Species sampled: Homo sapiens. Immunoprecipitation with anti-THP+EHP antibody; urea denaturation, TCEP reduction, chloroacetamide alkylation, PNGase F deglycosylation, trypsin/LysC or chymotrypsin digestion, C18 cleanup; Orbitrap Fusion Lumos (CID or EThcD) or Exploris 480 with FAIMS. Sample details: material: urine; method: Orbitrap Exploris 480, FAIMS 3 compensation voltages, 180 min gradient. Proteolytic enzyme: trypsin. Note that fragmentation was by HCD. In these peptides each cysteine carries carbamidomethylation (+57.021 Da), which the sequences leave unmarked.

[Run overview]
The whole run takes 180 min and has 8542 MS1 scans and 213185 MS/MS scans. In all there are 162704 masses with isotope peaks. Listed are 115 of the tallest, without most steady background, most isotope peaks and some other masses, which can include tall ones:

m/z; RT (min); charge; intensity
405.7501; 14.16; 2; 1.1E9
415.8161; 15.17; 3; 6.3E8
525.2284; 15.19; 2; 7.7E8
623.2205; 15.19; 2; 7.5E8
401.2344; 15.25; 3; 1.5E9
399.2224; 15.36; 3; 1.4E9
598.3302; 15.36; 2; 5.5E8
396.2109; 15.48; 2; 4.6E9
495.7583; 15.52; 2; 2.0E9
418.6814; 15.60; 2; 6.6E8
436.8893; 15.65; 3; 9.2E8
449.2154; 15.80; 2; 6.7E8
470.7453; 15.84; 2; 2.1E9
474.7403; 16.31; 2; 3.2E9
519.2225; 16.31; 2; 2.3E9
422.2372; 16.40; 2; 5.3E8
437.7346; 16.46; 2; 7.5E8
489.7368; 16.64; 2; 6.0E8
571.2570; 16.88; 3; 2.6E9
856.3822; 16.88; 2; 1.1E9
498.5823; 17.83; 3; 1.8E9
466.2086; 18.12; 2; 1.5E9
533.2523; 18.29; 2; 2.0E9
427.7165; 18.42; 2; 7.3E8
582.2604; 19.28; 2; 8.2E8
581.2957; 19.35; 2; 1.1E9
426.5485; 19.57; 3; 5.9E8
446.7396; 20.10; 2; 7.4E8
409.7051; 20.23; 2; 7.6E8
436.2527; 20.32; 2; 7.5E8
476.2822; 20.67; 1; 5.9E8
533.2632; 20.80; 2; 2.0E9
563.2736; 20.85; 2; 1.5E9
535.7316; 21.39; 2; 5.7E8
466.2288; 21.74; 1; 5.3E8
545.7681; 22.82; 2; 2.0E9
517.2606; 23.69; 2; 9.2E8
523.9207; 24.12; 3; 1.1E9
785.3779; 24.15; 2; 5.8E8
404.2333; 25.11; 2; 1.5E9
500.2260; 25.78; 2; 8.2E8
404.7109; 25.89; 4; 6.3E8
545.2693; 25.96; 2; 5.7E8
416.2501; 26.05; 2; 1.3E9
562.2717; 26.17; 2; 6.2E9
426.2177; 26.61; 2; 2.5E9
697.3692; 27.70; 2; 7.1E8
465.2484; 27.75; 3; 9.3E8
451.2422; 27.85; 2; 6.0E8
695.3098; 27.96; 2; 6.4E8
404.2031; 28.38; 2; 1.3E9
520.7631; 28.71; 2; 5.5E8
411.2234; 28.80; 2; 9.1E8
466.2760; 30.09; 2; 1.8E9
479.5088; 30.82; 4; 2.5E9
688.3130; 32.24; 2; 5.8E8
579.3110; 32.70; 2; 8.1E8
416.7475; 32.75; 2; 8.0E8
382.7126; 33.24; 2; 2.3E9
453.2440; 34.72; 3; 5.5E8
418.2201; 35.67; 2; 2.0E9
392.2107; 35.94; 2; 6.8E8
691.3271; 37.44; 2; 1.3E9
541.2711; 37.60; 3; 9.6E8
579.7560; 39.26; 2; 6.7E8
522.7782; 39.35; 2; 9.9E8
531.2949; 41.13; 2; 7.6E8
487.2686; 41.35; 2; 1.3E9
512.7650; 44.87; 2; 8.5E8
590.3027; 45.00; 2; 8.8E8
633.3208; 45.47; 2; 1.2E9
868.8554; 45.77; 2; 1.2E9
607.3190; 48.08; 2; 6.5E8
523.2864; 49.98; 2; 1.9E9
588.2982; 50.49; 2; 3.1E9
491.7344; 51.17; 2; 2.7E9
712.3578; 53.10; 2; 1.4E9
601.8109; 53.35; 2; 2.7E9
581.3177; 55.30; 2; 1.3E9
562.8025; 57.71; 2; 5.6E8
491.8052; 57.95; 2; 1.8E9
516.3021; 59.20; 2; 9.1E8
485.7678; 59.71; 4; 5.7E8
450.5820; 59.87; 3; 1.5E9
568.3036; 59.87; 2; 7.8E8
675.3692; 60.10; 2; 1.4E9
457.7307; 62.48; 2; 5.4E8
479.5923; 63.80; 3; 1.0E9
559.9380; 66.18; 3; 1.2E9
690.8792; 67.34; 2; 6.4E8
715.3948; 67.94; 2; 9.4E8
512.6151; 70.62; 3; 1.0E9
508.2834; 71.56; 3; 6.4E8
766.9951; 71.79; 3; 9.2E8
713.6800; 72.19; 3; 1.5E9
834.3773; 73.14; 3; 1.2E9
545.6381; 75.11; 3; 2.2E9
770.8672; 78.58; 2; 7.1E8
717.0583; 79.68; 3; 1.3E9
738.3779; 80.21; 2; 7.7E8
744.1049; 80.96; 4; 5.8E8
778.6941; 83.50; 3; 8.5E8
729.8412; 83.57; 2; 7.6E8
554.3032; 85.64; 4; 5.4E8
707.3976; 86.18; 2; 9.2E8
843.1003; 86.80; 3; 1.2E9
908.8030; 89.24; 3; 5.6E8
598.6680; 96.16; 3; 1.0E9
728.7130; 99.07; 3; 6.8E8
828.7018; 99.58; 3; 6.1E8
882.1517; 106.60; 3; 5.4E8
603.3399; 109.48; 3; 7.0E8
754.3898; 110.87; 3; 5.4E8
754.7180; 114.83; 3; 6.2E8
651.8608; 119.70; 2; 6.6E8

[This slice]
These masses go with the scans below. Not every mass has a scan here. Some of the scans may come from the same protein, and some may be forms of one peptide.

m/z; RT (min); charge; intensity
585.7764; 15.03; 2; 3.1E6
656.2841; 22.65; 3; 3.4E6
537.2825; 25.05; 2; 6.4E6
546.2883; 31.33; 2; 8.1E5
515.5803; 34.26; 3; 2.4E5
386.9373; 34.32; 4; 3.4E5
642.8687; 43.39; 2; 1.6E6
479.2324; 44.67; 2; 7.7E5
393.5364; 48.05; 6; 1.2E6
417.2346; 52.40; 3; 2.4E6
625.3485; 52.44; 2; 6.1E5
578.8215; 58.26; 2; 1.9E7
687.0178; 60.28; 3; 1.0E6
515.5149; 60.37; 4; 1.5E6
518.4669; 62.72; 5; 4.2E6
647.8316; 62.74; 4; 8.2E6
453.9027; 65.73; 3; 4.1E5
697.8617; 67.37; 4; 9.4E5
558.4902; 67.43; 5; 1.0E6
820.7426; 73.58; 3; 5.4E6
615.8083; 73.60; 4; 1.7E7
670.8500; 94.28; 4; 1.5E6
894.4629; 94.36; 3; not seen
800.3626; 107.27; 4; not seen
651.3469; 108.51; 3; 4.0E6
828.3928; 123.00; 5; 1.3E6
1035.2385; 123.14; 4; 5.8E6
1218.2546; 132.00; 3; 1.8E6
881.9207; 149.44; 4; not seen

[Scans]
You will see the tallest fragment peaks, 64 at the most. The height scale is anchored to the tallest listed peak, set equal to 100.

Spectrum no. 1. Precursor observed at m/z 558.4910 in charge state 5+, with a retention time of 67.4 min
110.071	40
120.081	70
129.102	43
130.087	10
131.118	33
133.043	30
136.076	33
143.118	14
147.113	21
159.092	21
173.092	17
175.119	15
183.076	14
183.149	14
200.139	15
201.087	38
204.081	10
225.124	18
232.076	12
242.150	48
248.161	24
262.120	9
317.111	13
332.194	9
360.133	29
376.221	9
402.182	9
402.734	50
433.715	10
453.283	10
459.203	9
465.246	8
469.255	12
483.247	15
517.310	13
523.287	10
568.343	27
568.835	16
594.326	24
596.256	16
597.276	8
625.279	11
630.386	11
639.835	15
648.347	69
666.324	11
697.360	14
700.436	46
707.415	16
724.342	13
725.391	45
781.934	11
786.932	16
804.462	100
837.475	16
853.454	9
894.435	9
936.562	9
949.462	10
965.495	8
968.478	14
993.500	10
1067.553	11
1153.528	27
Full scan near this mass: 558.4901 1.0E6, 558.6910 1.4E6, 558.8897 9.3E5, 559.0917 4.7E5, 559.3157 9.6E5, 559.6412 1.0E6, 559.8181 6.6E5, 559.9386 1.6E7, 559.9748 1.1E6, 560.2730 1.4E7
Candidate peptides:
- LQCVDLHVISNDVCAQVHPQKVTK (probable, 90%)
Labelled peaks: 110.071 is imm H, 129.102 is y1-H2O, 130.087 is y1-NH3, 133.043 is imm C(cam), 147.113 is y1, 225.124 is b2-NH3, 242.150 is b2, 248.161 is y2, 317.111 is int. SND, 360.133 is int. CAQ, 402.182 is b3, 433.715 is b7++, 453.283 is int. PQKV, 459.203 is int. VCAQ, 465.246 is int. VDLH, 483.247 is b8++, 639.835 is y11-NH3++, 648.347 is y11++, 700.436 is y6, 936.562 is y8, 965.495 is b8

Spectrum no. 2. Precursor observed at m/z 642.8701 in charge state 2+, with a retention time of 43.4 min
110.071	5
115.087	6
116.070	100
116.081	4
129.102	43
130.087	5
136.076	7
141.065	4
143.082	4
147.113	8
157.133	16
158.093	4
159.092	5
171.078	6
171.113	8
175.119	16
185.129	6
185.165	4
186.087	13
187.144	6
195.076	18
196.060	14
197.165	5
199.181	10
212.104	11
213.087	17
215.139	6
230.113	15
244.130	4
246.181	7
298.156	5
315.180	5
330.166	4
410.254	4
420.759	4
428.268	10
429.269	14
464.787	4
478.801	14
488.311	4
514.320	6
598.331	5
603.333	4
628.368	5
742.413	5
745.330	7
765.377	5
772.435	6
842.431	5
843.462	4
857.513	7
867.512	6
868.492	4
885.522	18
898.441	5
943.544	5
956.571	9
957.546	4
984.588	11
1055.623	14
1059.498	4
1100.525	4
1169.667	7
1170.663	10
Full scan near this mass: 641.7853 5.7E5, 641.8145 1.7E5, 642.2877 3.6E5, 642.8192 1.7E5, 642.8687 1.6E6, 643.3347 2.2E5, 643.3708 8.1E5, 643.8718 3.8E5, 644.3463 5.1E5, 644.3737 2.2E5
Candidate peptides:
- KWIKDTIVANP (secure, 99%)
Labelled peaks: 116.070 is y1, 159.092 is imm W, 212.104 is y2-H2O, 213.087 is y2-NH3, 230.113 is y2, 298.156 is b2-NH3, 315.180 is b2, 330.166 is int. DTI, 410.254 is b3-H2O, 428.268 is b3, 772.435 is b6, 867.512 is b7-H2O, 868.492 is b7-NH3, 885.522 is b7, 984.588 is b8, 1055.623 is b9, 1169.667 is b10

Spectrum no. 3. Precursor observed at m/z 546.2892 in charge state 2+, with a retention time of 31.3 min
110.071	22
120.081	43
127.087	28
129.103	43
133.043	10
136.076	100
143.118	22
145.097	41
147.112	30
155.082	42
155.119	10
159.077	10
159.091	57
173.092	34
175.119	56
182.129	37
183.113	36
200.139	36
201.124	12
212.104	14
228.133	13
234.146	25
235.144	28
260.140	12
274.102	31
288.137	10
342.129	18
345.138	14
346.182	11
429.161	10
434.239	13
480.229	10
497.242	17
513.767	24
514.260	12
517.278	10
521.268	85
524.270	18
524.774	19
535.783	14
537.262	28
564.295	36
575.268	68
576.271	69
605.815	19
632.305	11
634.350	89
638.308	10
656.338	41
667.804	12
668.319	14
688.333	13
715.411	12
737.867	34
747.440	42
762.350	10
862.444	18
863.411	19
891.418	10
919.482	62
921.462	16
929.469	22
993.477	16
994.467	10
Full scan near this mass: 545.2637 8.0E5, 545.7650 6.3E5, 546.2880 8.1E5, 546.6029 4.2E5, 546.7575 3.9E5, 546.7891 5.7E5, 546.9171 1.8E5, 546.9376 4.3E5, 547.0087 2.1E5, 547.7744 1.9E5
Candidate peptides:
- ATGDLLSTGTR (secure, 99%)
Labelled peaks: 145.097 is a2, 155.082 is b2-H2O, 173.092 is b2, 175.119 is y1, 212.104 is b3-H2O, 274.102 is int. TGD, 345.138 is b4, 434.239 is y4, 521.268 is y5, 634.350 is y6, 747.440 is y7, 919.482 is y9

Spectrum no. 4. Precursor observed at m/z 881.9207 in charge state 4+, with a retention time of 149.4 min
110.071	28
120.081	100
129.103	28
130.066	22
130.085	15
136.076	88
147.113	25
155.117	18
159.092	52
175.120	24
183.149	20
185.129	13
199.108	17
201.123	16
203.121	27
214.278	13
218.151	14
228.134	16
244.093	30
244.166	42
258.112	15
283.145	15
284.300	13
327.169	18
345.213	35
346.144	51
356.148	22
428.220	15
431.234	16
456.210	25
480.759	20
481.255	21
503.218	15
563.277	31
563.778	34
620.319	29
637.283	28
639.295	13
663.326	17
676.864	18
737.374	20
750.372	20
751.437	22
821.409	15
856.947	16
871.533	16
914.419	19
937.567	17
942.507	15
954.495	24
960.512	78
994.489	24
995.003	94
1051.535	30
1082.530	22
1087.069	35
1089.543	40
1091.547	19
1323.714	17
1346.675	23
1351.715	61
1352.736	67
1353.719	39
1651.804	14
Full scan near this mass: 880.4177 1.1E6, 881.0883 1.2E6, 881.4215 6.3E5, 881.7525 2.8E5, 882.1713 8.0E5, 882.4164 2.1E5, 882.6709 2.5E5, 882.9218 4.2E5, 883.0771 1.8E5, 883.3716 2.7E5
Candidate peptides:
- VMDLPTQEPALGTTCYASGWGSIEPEEFLTPK (probable, 90%)
Labelled peaks: 120.081 is imm F, 129.103 is y1-H2O, 130.085 is y1-NH3, 136.076 is imm Y, 147.113 is y1, 159.092 is imm W, 203.121 is a2, 244.166 is y2, 327.169 is int. PTQ, 345.213 is y3, 346.144 is b3, 356.148 is int. EPE, 456.210 is int. PTQE, 480.759 is y8++, 503.218 is int. PEEF, 914.419 is b8, 942.507 is y8-H2O, 960.512 is y8, 1082.530 is b10, 1089.543 is y9, 1346.675 is y12

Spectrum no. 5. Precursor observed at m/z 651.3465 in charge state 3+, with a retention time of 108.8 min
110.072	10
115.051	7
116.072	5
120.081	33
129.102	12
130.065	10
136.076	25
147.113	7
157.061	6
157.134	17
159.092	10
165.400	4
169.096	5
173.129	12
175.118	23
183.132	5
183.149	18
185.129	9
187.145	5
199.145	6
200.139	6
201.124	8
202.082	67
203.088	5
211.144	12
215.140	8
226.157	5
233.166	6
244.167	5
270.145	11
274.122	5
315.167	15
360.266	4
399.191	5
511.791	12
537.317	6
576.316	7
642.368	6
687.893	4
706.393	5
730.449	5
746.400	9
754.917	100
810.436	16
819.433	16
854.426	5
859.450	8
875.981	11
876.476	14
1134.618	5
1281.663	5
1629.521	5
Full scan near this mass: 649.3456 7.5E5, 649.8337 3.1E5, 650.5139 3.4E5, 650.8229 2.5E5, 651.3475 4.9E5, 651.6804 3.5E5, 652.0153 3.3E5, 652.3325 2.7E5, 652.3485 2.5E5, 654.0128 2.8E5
Candidate peptides:
- SNLEPLFESYITNLRR (probable, 90%)
Labelled peaks: 120.081 is imm F, 136.076 is imm Y, 175.118 is y1, 183.149 is int. PL-CO, 187.145 is int. IT-CO, 202.082 is b2, 203.088 is b2 isotope, 211.144 is int. PL, 215.140 is int. IT, 315.167 is b3, 511.791 is y8++, 576.316 is y9++, 642.368 is y5-NH3, 706.393 is y11++, 746.400 is y12-NH3++, 754.917 is y12++, 810.436 is y13-H2O++, 819.433 is y13++, 875.981 is y14++, 876.476 is y14++ isotope, 1281.663 is y10-NH3

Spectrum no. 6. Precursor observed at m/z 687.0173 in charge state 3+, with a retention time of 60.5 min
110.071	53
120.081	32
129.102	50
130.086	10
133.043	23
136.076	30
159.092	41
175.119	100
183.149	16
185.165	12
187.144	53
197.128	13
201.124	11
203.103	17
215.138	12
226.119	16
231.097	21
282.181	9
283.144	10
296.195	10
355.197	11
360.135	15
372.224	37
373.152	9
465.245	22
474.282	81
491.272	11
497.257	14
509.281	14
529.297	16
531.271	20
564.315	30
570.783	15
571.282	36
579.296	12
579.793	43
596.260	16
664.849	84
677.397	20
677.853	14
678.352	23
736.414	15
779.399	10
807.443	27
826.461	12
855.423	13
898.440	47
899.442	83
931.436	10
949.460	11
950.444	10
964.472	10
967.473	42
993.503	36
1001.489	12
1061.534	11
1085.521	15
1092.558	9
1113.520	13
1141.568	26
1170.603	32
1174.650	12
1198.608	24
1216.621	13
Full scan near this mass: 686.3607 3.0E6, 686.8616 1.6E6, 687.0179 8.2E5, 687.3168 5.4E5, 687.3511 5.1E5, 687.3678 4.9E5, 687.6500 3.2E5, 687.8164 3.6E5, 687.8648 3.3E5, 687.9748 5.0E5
Candidate peptides:
- VDLHVISNDVCAQVHPQK (secure, 99%)
Labelled peaks: 110.071 is imm H, 129.102 is y1-H2O, 130.086 is y1-NH3, 133.043 is imm C(cam), 355.197 is y3-NH3, 360.135 is int. CAQ, 372.224 is y3, 465.245 is b4, 491.272 is y4-H2O, 497.257 is b9++, 509.281 is y4, 564.315 is b5, 677.397 is b6, 736.414 is y6, 807.443 is y7, 950.444 is y8-NH3, 967.473 is y8, 993.503 is b9, 1092.558 is b10

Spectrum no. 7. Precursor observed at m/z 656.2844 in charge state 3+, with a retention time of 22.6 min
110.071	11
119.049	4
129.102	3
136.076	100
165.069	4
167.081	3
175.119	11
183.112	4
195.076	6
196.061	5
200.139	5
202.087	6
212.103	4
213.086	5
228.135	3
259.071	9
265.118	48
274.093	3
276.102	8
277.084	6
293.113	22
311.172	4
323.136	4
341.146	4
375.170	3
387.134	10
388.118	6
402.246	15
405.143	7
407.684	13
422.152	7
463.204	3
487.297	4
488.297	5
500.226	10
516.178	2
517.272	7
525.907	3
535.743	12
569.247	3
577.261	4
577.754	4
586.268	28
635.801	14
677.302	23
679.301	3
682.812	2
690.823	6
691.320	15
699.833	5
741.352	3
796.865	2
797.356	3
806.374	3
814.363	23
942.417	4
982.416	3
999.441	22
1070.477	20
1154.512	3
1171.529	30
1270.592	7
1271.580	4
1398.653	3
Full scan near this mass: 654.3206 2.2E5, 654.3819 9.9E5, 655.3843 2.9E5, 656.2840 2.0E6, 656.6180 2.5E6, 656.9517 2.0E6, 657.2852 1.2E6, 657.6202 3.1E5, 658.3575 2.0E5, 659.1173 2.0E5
Candidate peptides:
- YEEM(ox)QVTAGQHCDNLR (secure, 99%)
Labelled peaks: 110.071 is imm H, 136.076 is imm Y, 175.119 is y1, 200.139 is int. QV-CO, 228.135 is int. QV, 265.118 is a2, 276.102 is int. M(ox)Q, 277.084 is int. EM(ox), 293.113 is b2, 375.170 is int. M(ox)QV, 387.134 is int. EM(ox)Q-H2O, 402.246 is y3, 405.143 is int. EM(ox)Q, 407.684 is y6++, 422.152 is b3, 463.204 is y7-NH3++, 500.226 is y8++, 517.272 is y4, 535.743 is y9++, 577.261 is y10-H2O++, 577.754 is y10-NH3++, 586.268 is y10++, 635.801 is y11++, 677.302 is y5, 690.823 is y12-H2O++, 691.320 is y12-NH3++, 699.833 is y12++, 814.363 is y6, 942.417 is y7, 982.416 is y8-NH3, 999.441 is y8, 1070.477 is y9, 1154.512 is y10-NH3, 1171.529 is y10, 1270.592 is y11, 1398.653 is y12

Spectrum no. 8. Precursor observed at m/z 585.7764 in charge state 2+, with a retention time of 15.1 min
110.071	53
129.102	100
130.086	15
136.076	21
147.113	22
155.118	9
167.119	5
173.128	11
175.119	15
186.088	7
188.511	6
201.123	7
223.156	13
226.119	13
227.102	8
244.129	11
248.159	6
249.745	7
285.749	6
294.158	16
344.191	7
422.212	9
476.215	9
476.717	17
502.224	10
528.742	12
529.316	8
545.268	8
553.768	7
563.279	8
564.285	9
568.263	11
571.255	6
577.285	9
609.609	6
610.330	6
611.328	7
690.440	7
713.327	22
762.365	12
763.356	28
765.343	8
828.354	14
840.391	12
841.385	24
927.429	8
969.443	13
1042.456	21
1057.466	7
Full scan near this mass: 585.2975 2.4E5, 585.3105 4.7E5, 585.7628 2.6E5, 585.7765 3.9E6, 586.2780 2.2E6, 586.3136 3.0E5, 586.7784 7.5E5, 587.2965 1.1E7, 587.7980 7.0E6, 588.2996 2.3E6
Candidate peptides:
- KDVDAAYM(ox)NK (probable, 85%)
- something unlisted (outside chance, 15%)
Labelled peaks: 129.102 is y1-H2O, 130.086 is y1-NH3, 136.076 is imm Y, 147.113 is y1, 226.119 is b2-H2O, 227.102 is b2-NH3, 244.129 is b2, 344.191 is y3-CH4SO, 571.255 is y4, 713.327 is y6, 763.356 is b7, 828.354 is y7, 927.429 is y8, 1042.456 is y9

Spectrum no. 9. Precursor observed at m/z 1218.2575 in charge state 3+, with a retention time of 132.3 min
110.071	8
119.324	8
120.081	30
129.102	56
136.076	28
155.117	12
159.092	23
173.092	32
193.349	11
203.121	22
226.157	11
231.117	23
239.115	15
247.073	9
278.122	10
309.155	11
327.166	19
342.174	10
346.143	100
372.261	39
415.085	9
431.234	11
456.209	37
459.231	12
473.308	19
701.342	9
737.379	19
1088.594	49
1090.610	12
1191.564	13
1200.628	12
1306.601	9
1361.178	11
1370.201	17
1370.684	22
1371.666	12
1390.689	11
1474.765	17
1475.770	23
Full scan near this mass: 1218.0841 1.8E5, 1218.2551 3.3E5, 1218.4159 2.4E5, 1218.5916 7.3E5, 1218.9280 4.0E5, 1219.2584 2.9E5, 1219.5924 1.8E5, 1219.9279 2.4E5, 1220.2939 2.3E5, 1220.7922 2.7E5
Compared with scan 4, this peptide measures about 128.10 Da heavier. Recurring here: scan 4's b3. Shifted by that mass: scan 4's y2 to 372.261 (y3 here), y3 to 473.308 (y4 here), y8 to 1088.594 (y9 here), y12 to 1474.765 (y13 here).
Candidate peptides:
- VMDLPTQEPALGTTCYASGWGSIEPEEFLTPKK (uncertain, 60%)
- something unlisted (uncertain, 40%)
Labelled peaks: 120.081 is imm F, 129.102 is y1-H2O, 136.076 is imm Y, 159.092 is imm W, 203.121 is a2, 226.157 is int. PK, 231.117 is b2, 247.073 is int. MD, 309.155 is int. PTQ-H2O, 327.166 is int. PTQ, 346.143 is b3, 372.261 is y3, 431.234 is a4, 456.209 is int. PTQE, 459.231 is b4, 473.308 is y4, 1088.594 is y9, 1200.628 is y10-NH3, 1361.178 is y25-H2O++, 1474.765 is y13, 1475.770 is y13 isotope

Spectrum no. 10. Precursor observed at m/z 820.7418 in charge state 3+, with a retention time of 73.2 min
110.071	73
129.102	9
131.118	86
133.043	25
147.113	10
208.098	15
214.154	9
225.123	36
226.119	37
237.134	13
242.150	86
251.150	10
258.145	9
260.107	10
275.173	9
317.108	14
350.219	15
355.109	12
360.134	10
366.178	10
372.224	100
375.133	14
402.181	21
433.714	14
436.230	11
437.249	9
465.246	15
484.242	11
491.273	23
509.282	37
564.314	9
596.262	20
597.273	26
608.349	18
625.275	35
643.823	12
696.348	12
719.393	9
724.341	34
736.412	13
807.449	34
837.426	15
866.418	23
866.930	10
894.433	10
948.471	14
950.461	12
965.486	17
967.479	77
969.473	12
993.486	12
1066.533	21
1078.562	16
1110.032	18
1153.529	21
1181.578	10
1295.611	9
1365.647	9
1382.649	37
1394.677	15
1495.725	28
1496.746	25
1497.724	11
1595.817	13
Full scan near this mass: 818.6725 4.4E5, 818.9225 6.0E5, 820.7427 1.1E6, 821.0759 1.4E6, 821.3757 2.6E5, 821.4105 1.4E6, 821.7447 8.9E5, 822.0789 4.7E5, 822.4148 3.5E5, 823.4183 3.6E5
Against scan 1, the neutral mass is about 328.22 Da lighter. Recurring here: that scan's b2, b3, b7++, b8 and y1. Moved by the same mass, divided by the ion's charge: scan 1's y6 to 372.224 (y3 here), y8 to 608.349 (y5 here), y11++ to 484.242 (y8++ here).
Candidate peptides:
- LQCVDLHVISNDVCAQVHPQK (secure, 99%)
Labelled peaks: 110.071 is imm H, 129.102 is y1-H2O, 133.043 is imm C(cam), 147.113 is y1, 214.154 is a2, 225.123 is b2-NH3, 226.119 is int. PQ, 237.134 is int. HV, 242.150 is b2, 251.150 is int. LH, 258.145 is y2-NH3, 260.107 is int. CV, 275.173 is y2, 317.108 is int. SND, 350.219 is int. LHV, 360.134 is int. CAQ, 366.178 is int. DLH, 372.224 is y3, 375.133 is int. CVD, 402.181 is b3, 433.714 is b7++, 436.230 is int. AQVH, 437.249 is int. HVIS, 465.246 is int. VDLH, 484.242 is y8++, 491.273 is y4-H2O, 509.282 is y4, 608.349 is y5, 719.393 is y6-NH3, 736.412 is y6, 807.449 is y7, 866.418 is b7, 948.471 is b8-NH3, 950.461 is y8-NH3, 965.486 is b8, 967.479 is y8, 1066.533 is y9, 1078.562 is b9, 1110.032 is y19++, 1181.578 is y10, 1295.611 is y11, 1382.649 is y12, 1394.677 is b12, 1495.725 is y13

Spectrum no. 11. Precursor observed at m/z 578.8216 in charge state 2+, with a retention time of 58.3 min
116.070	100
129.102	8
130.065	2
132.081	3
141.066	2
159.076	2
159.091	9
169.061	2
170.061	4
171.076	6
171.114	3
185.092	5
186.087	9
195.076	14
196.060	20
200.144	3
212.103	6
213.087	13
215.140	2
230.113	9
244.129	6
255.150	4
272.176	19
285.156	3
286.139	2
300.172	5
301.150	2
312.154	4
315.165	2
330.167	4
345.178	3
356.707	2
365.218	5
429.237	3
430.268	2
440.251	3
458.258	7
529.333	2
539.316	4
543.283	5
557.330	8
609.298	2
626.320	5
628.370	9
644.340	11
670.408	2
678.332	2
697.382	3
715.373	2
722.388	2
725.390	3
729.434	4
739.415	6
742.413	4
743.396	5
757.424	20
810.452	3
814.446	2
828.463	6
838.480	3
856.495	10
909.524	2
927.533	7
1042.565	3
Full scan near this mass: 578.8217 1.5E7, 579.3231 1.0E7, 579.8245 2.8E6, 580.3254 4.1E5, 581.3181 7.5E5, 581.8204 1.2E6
Against scan 2, this peptide measures about 128.10 Da lighter. Shared peaks include scan 2's y1 and y2. Shifted by that mass: scan 2's b3 to 300.172 (b2 here), b6 to 644.340 (b5 here), b7 to 757.424 (b6 here), b8 to 856.495 (b7 here), b9 to 927.533 (b8 here).
Candidate peptides:
- WIKDTIVANP (secure, 99%)
Labelled peaks: 116.070 is y1, 159.091 is imm W, 171.114 is int. VA, 186.087 is int. AN, 212.103 is y2-H2O, 213.087 is y2-NH3, 215.140 is int. TI, 230.113 is y2, 244.129 is int. KD, 272.176 is a2, 285.156 is int. VAN, 300.172 is b2, 301.150 is y3, 312.154 is int. DTI-H2O, 330.167 is int. DTI, 345.178 is int. KDT, 429.237 is y8++, 458.258 is int. IKDT, 644.340 is b5, 729.434 is a6, 739.415 is b6-H2O, 757.424 is b6, 838.480 is b7-H2O, 856.495 is b7, 909.524 is b8-H2O, 927.533 is b8

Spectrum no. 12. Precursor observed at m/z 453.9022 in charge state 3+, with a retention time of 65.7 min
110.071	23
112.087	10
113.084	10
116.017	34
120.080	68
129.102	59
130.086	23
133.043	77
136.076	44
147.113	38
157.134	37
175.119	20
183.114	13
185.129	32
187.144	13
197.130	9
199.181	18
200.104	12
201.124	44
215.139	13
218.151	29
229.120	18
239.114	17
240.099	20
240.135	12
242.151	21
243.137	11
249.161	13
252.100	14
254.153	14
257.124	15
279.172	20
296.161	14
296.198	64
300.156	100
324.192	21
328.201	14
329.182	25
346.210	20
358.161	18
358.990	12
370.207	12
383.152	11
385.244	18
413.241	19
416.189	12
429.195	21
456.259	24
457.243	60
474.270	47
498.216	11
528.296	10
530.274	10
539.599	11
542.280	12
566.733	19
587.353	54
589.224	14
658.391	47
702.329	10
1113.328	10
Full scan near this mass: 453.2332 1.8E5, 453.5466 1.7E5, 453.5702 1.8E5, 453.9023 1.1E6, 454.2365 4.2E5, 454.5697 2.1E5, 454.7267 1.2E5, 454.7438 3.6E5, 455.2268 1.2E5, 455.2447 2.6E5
Candidate peptides:
- LADLECALQQAK (secure, 99%)
Labelled peaks: 129.102 is y1-H2O, 130.086 is y1-NH3, 133.043 is imm C(cam), 147.113 is y1, 157.134 is a2, 185.129 is b2, 201.124 is y2-NH3, 218.151 is y2, 300.156 is b3, 328.201 is y3-H2O, 329.182 is y3-NH3, 346.210 is y3, 358.161 is int. DLE, 370.207 is int. LQQ, 385.244 is a4, 413.241 is b4, 456.259 is y4-H2O, 457.243 is y4-NH3, 474.270 is y4, 542.280 is b5, 587.353 is y5, 658.391 is y6

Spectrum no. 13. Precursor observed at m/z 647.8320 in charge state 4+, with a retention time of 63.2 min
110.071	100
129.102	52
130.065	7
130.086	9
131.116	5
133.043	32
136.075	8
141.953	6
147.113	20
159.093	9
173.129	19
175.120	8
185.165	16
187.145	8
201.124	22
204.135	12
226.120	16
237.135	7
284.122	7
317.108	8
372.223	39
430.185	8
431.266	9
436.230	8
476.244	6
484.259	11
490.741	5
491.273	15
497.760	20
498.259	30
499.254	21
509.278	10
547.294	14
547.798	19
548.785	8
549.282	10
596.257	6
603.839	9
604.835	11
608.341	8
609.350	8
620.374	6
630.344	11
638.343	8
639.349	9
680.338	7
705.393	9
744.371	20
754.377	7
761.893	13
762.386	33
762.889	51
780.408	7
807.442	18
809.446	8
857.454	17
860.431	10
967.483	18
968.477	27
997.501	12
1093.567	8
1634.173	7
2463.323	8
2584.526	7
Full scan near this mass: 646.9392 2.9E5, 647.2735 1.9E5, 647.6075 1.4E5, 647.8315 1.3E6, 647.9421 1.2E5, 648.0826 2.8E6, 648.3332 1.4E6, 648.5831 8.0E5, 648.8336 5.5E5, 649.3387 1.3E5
Against scan 10, the neutral mass is about 128.10 Da heavier. Recurring here: that scan's y1, y3, y4, y5, y7 and y8. Shifted by that mass, divided by the ion's charge: that scan's b7++ to 497.760 (b8++ here), b8 to 1093.567 (b9 here).
Candidate peptides:
- KLQCVDLHVISNDVCAQVHPQK (secure, 99%)
Labelled peaks: 110.071 is imm H, 129.102 is y1-H2O, 130.086 is y1-NH3, 133.043 is imm C(cam), 147.113 is y1, 317.108 is int. SND, 372.223 is y3, 436.230 is int. AQVH, 491.273 is y4-H2O, 497.760 is b8++, 499.254 is y13+++, 509.278 is y4, 547.294 is b9++, 603.839 is b10++, 608.341 is y5, 638.343 is b11-H2O++, 744.371 is b6, 761.893 is b13++, 807.442 is y7, 857.454 is b7, 967.483 is y8, 1093.567 is b9

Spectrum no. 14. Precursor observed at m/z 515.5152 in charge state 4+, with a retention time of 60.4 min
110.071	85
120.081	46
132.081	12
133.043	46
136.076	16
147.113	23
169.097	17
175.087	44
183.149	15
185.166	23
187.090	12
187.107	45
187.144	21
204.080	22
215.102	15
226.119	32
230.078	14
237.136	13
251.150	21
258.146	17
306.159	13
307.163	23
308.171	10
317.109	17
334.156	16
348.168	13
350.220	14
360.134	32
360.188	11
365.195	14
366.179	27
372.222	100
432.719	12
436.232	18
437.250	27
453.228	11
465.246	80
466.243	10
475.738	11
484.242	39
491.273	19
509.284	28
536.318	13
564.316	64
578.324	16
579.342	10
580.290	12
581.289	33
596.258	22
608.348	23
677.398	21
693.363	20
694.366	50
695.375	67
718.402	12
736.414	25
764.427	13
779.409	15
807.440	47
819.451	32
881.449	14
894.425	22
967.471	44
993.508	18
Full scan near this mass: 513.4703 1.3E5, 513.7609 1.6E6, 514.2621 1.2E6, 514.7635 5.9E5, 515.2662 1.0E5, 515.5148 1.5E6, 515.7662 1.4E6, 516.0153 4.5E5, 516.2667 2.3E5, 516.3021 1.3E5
Same neutral mass as scan 6, in a different charge state and at about the same time. The peaks in common include scan 6's b5, b6, b9, y3, y4, y6, y7 and y8.
Candidate peptides:
- VDLHVISNDVCAQVHPQK (secure, 99%)
Labelled peaks: 110.071 is imm H, 133.043 is imm C(cam), 147.113 is y1, 187.107 is a2, 215.102 is b2, 226.119 is int. PQ, 230.078 is int. ND, 237.136 is int. HV, 251.150 is int. LH, 258.146 is y2-NH3, 317.109 is int. SND, 350.220 is int. LHV, 360.134 is int. CAQ, 365.195 is int. QVH, 366.179 is int. DLH, 372.222 is y3, 436.232 is int. AQVH, 437.250 is a4, 465.246 is b4, 475.738 is y8-NH3++, 484.242 is y8++, 491.273 is y4-H2O, 509.284 is y4, 536.318 is a5, 564.316 is b5, 608.348 is y5, 677.398 is b6, 736.414 is y6, 764.427 is b7, 807.440 is y7, 967.471 is y8, 993.508 is b9

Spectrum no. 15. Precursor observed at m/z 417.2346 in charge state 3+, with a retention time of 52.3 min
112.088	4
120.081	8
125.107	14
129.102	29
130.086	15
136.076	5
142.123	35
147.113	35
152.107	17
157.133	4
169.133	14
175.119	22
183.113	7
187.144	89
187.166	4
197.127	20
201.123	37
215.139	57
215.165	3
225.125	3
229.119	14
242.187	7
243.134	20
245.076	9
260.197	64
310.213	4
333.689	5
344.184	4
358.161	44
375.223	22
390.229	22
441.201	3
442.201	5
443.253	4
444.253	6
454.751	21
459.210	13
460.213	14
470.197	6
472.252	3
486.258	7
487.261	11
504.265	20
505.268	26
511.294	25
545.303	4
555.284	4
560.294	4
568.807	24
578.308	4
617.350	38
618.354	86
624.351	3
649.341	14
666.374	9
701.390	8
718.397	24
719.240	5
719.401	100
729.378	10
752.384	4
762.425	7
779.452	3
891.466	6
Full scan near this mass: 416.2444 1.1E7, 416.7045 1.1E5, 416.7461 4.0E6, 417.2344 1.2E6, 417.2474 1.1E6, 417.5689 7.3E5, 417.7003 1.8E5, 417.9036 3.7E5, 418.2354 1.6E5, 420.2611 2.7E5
Candidate peptides:
- LDIEIATYRR (secure, 99%)
Labelled peaks: 112.088 is imm R-NH3, 136.076 is imm Y, 175.119 is y1, 201.123 is a2, 229.119 is b2, 333.689 is y5++, 390.229 is y6++, 454.751 is y7++, 511.294 is y8++, 560.294 is y9-NH3++, 568.807 is y9++, 578.308 is y4-NH3, 649.341 is y5-NH3, 666.374 is y5, 762.425 is y6-NH3, 779.452 is y6, 891.466 is y7-NH3

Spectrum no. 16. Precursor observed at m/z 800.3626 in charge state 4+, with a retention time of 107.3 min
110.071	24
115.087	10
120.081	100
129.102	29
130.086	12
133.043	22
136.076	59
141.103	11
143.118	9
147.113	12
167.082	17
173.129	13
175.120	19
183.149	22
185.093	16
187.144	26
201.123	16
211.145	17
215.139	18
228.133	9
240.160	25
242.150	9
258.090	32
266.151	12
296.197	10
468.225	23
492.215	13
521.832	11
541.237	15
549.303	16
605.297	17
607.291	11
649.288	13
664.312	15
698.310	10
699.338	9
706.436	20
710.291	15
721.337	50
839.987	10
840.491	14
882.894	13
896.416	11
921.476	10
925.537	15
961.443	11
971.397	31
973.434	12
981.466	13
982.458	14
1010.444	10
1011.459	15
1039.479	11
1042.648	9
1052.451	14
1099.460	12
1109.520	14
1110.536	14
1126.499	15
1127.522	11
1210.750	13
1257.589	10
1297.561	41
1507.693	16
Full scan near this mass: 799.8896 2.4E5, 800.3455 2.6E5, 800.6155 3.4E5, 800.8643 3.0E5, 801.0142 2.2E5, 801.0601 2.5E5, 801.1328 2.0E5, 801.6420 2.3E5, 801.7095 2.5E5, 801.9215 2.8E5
Candidate peptides:
- SGSM(ox)LISEACVPSVPCPLPTQGGFSSCSGGR (probable, 90%)
Labelled peaks: 120.081 is imm F, 133.043 is imm C(cam), 175.120 is y1, 468.225 is int. PCPL, 492.215 is b5, 541.237 is y11-H2O++, 605.297 is b6, 649.288 is y13++, 710.291 is y7, 882.894 is y17++, 971.397 is y10, 1052.451 is b10, 1099.460 is y11, 1297.561 is y13, 1507.693 is y15

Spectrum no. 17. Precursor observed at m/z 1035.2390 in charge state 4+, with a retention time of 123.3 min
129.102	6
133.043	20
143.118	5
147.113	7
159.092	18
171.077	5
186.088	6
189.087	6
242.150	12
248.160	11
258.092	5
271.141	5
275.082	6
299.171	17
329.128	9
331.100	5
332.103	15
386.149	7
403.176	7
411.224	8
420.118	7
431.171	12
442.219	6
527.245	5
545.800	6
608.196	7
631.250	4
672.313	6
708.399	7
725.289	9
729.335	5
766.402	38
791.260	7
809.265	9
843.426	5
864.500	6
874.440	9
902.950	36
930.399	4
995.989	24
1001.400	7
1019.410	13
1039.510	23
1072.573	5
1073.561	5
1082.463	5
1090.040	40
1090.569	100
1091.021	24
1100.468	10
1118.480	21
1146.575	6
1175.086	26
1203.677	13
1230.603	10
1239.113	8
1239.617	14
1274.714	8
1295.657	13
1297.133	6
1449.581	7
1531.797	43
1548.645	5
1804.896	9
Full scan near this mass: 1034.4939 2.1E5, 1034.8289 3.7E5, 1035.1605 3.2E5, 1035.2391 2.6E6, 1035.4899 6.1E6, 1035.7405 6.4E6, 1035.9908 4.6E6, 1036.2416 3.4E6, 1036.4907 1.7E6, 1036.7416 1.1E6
Candidate peptides:
- STCSGDSGGPLVCNGVLQGITSWGSEPCALPERPSLYTK (secure, 99%)
Labelled peaks: 129.102 is y1-H2O, 133.043 is imm C(cam), 147.113 is y1, 159.092 is imm W, 171.077 is b2-H2O, 186.088 is int. QG, 189.087 is b2, 242.150 is int. LQ, 248.160 is y2, 258.092 is int. PC, 271.141 is int. NGV, 275.082 is int. CN, 299.171 is int. LQG, 329.128 is int. PCA, 332.103 is int. CNG, 411.224 is y3, 420.118 is int. CSGD, 431.171 is int. VCNG, 545.800 is y9++, 608.196 is b6, 708.399 is y6, 766.402 is y13++, 791.260 is b9-H2O, 809.265 is b9, 864.500 is y7, 874.440 is y15++, 902.950 is y16++, 995.989 is y17++, 1001.400 is b11-H2O, 1019.410 is b11, 1039.510 is y18++, 1072.573 is y9-H2O, 1073.561 is y9-NH3, 1090.040 is y19++, 1100.468 is b12-H2O, 1118.480 is b12, 1146.575 is y20++, 1175.086 is y21++, 1203.677 is y10, 1230.603 is y22-NH3++, 1239.113 is y22++, 1239.617 is y22++ isotope, 1274.714 is y11, 1295.657 is y23++, 1449.581 is b15, 1531.797 is y13, 1548.645 is b16, 1804.896 is y16

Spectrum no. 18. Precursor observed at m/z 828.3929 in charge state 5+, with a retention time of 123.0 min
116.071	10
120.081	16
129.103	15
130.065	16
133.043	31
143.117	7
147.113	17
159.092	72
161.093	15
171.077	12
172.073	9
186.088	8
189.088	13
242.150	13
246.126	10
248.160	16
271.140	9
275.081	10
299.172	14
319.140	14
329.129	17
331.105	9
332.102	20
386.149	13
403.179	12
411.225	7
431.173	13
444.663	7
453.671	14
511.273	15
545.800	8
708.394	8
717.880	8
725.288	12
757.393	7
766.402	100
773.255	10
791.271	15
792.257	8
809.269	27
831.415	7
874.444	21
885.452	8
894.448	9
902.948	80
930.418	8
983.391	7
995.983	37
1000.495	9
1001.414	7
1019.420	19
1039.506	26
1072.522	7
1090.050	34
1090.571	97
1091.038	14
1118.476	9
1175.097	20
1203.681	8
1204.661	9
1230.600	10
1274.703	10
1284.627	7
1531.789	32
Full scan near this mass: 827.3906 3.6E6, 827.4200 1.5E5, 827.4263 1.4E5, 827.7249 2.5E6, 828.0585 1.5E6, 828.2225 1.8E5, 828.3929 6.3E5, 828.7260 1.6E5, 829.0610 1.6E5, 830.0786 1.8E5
Same neutral mass as scan 17, in a different charge state and at about the same time. Shared peaks include scan 17's y11, y13, y13++, y15++, y16++, y17++, y18++ and y21++.
Candidate peptides:
- STCSGDSGGPLVCNGVLQGITSWGSEPCALPERPSLYTK (probable, 90%)
Labelled peaks: 116.071 is y2-NH3++, 129.103 is y1-H2O, 133.043 is imm C(cam), 147.113 is y1, 159.092 is imm W, 161.093 is a2, 171.077 is b2-H2O, 172.073 is int. NG, 186.088 is int. QG, 189.088 is b2, 242.150 is int. LQ, 248.160 is y2, 271.140 is int. NGV, 275.081 is int. CN, 299.172 is int. LQG, 329.129 is int. PCA, 331.105 is b3-H2O, 332.102 is int. CNG, 411.225 is y3, 431.173 is int. VCNG, 511.273 is y13+++, 545.800 is y9++, 708.394 is y6, 717.880 is y12++, 757.393 is y13-H2O++, 766.402 is y13++, 791.271 is b9-H2O, 809.269 is b9, 874.444 is y15++, 894.448 is y16-NH3++, 902.948 is y16++, 995.983 is y17++, 1001.414 is b11-H2O, 1019.420 is b11, 1039.506 is y18++, 1090.571 is y9, 1118.476 is b12, 1175.097 is y21++, 1203.681 is y10, 1230.600 is y22-NH3++, 1274.703 is y11, 1531.789 is y13

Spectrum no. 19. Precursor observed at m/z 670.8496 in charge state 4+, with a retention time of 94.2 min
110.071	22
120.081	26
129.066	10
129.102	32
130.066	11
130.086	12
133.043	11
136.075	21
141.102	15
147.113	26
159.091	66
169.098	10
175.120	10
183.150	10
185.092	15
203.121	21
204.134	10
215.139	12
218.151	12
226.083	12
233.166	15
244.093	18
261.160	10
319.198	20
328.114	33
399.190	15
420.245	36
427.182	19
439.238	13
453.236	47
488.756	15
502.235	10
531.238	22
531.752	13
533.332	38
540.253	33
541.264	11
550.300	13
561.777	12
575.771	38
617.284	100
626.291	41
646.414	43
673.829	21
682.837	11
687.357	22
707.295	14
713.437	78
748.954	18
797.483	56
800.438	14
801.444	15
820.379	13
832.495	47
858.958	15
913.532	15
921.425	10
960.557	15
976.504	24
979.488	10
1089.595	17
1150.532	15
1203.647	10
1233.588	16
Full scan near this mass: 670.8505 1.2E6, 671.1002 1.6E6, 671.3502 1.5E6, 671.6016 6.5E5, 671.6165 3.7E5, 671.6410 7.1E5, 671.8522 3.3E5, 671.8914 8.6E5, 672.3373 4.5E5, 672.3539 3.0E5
Candidate peptides:
- MVSHHN(deam)LTTGATLINEQWLLTTAK (probable, 90%)
Labelled peaks: 110.071 is imm H, 129.066 is int. GA, 129.102 is y1-H2O, 130.086 is y1-NH3, 147.113 is y1, 159.091 is imm W, 203.121 is a2, 215.139 is int. LT, 218.151 is y2, 226.083 is int. NE-H2O, 244.093 is int. NE, 319.198 is y3, 420.245 is y4, 533.332 is y5, 540.253 is b10++, 575.771 is b11++, 617.284 is b12-H2O++, 626.291 is b12++, 646.414 is y6, 673.829 is b13-H2O++, 682.837 is b13++, 707.295 is b6, 801.444 is y14++, 820.379 is b7, 832.495 is y7, 921.425 is b8, 960.557 is y8, 1089.595 is y9, 1150.532 is b11, 1203.647 is y10

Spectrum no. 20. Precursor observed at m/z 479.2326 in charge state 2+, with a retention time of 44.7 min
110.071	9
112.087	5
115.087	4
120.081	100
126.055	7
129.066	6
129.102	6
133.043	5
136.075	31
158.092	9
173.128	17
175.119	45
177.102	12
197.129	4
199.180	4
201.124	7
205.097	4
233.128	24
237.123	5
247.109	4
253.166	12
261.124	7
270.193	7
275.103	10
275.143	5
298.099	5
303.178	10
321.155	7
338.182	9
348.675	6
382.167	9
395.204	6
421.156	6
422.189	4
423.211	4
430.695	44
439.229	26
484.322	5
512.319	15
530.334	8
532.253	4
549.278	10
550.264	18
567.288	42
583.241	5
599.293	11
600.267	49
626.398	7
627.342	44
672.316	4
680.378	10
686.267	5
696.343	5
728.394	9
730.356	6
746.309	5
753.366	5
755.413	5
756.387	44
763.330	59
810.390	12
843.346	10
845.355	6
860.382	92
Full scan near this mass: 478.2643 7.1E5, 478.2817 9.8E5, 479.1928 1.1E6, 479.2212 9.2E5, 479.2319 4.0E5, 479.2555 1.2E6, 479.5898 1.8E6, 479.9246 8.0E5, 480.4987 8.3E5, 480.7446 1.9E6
Candidate peptides:
- FGGPGFGYR (secure, 99%)
Labelled peaks: 112.087 is imm R-NH3, 120.081 is imm F, 136.075 is imm Y, 158.092 is y1-NH3, 175.119 is y1, 177.102 is a2, 205.097 is b2, 321.155 is y2-NH3, 338.182 is y2, 348.675 is y6++, 395.204 is y3, 599.293 is y5, 696.343 is y6, 753.366 is y7, 810.390 is y8

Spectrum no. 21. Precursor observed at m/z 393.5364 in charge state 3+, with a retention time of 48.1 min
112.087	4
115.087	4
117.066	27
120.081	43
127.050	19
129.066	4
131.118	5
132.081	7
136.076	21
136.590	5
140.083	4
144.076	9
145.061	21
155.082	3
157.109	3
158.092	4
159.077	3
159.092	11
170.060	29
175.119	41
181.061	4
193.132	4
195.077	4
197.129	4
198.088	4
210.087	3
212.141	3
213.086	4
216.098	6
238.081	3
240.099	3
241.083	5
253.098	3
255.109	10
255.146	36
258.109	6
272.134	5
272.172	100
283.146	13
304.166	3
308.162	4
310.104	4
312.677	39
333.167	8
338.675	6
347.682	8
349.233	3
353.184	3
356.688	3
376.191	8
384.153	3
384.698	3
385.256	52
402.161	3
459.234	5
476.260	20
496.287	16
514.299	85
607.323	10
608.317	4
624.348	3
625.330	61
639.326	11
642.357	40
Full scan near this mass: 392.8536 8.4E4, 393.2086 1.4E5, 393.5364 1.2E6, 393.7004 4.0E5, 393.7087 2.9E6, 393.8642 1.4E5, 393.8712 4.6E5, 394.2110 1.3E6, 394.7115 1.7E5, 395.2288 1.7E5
Candidate peptides: unidentified

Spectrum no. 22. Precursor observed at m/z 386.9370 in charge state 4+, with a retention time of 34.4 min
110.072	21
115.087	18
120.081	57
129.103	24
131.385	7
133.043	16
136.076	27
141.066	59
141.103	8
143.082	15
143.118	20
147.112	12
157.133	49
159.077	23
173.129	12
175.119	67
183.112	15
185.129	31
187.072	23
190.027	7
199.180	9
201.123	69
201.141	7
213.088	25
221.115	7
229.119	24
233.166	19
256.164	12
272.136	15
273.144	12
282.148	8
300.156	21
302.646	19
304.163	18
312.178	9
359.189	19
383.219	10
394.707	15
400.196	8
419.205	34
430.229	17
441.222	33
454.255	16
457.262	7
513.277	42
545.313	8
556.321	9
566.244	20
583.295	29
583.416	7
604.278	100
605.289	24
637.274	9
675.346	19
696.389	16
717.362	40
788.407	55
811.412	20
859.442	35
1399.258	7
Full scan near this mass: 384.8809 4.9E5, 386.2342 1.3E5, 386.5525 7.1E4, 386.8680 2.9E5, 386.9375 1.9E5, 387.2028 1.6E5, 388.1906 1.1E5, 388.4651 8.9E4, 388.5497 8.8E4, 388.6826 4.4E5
Candidate peptides:
- DRFM(ox)APDIEAAHR (secure, 99%)
Labelled peaks: 110.072 is imm H, 120.081 is imm F, 175.119 is y1, 272.136 is b2, 312.178 is y2, 383.219 is y3, 419.205 is b3, 454.255 is y4, 566.244 is b4, 583.295 is y5, 637.274 is b5, 696.389 is y6, 811.412 is y7
Further peaks fit a co-eluting peptide: ADLAAIYHER (3+, m/z 386.87): 187.072 is b2, 300.156 is b3, 304.163 is y2, 441.222 is y3, 788.407 is y6, 859.442 is y7

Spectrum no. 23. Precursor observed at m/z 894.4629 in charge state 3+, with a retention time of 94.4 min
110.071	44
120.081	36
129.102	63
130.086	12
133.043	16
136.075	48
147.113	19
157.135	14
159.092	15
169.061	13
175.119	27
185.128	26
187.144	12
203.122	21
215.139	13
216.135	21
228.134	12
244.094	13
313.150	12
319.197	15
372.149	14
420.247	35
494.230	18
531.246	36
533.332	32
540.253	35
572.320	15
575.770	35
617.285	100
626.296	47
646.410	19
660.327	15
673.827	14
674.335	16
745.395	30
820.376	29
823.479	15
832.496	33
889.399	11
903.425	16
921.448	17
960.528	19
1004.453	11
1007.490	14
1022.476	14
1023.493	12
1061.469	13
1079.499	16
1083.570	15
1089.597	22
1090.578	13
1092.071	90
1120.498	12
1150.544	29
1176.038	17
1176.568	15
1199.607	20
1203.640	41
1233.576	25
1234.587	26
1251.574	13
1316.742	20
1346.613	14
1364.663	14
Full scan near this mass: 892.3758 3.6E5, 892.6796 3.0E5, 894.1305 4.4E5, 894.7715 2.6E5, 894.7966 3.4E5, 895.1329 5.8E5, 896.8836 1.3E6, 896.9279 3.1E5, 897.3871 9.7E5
Candidate peptides:
- MVSHHN(deam)LTTGATLINEQWLLTTAK via the M+1 peak (probable, 90%)
Labelled peaks: 110.071 is imm H, 129.102 is y1-H2O, 130.086 is y1-NH3, 147.113 is y1, 159.092 is imm W, 187.144 is int. LT-CO, 203.122 is a2, 215.139 is int. LT, 228.134 is int. IN, 244.094 is int. NE, 319.197 is y3, 420.247 is y4, 531.246 is b10-H2O++, 533.332 is y5, 540.253 is b10++, 575.770 is b11++, 617.285 is b12-H2O++, 626.296 is b12++, 646.410 is y6, 673.827 is b13-H2O++, 820.376 is b7, 832.496 is y7, 903.425 is b8-H2O, 1022.476 is b9, 1079.499 is b10, 1089.597 is y9, 1150.544 is b11, 1203.640 is y10, 1233.576 is b12-H2O, 1234.587 is b12-H2O isotope, 1251.574 is b12, 1364.663 is b13

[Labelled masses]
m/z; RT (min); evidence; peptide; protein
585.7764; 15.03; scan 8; KDVDAAYM(ox)NK; KRT6A (or a close relative), a contaminant
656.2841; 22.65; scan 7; YEEM(ox)QVTAGQHCDNLR; KRT84 (or a close relative), a contaminant
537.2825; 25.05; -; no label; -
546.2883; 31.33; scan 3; ATGDLLSTGTR; KRT84 (or a close relative), a contaminant
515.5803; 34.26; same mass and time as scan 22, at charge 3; DRFM(ox)APDIEAAHR; HAL
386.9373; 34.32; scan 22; DRFM(ox)APDIEAAHR; HAL
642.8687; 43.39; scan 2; KWIKDTIVANP; KLK3
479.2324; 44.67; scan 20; FGGPGFGYR; KRT84 (or a close relative), a contaminant
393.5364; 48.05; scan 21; no label; -
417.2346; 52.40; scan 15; LDIEIATYRR; KRT84 (or a close relative), a contaminant
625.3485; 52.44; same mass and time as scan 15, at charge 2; LDIEIATYRR; KRT84 (or a close relative), a contaminant
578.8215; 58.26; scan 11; WIKDTIVANP; KLK3
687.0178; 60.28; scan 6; VDLHVISNDVCAQVHPQK; KLK3
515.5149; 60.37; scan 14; VDLHVISNDVCAQVHPQK; KLK3
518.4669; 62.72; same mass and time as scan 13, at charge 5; KLQCVDLHVISNDVCAQVHPQK; KLK3
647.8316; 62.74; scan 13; KLQCVDLHVISNDVCAQVHPQK; KLK3
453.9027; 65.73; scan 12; LADLECALQQAK; KRT84 (or a close relative), a contaminant
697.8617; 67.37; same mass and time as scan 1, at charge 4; LQCVDLHVISNDVCAQVHPQKVTK; KLK3
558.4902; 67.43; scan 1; LQCVDLHVISNDVCAQVHPQKVTK; KLK3
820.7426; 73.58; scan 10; LQCVDLHVISNDVCAQVHPQK; KLK3
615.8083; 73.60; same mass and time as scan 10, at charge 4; LQCVDLHVISNDVCAQVHPQK; KLK3
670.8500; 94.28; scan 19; MVSHHN(deam)LTTGATLINEQWLLTTAK; HP (or a close relative)
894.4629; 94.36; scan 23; MVSHHN(deam)LTTGATLINEQWLLTTAK via the M+1 peak; HP (or a close relative)
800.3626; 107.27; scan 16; SGSM(ox)LISEACVPSVPCPLPTQGGFSSCSGGR; KRT84 (or a close relative), a contaminant
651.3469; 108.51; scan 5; SNLEPLFESYITNLRR; KRT84 (or a close relative), a contaminant
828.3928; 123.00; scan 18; STCSGDSGGPLVCNGVLQGITSWGSEPCALPERPSLYTK; KLK3
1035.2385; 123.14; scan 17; STCSGDSGGPLVCNGVLQGITSWGSEPCALPERPSLYTK; KLK3
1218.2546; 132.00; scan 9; VMDLPTQEPALGTTCYASGWGSIEPEEFLTPKK (uncertain); KLK3, if the peptide is right
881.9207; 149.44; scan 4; VMDLPTQEPALGTTCYASGWGSIEPEEFLTPK; KLK3

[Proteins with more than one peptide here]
- Scans 1, 2, 4, 6, 10, 11, 13, 14, 17 and 18: 8 peptides of Prostate-specific antigen (KLK3, P07288). These scans cover residues 138-194, 207-245 and 251-261 of its 261 residues. Scan 9 may belong here too.
- Scans 3, 5, 7, 12, 15, 16 and 20: 7 peptides of Keratin, type II cuticular Hb4 (KRT84, Q9NSB2), a common contaminant. These scans cover residues 117-125, 208-223, 360-375, 427-438, 458-467 and 542-583 of its 600 residues. 1 of the peptides could also come from a close relative.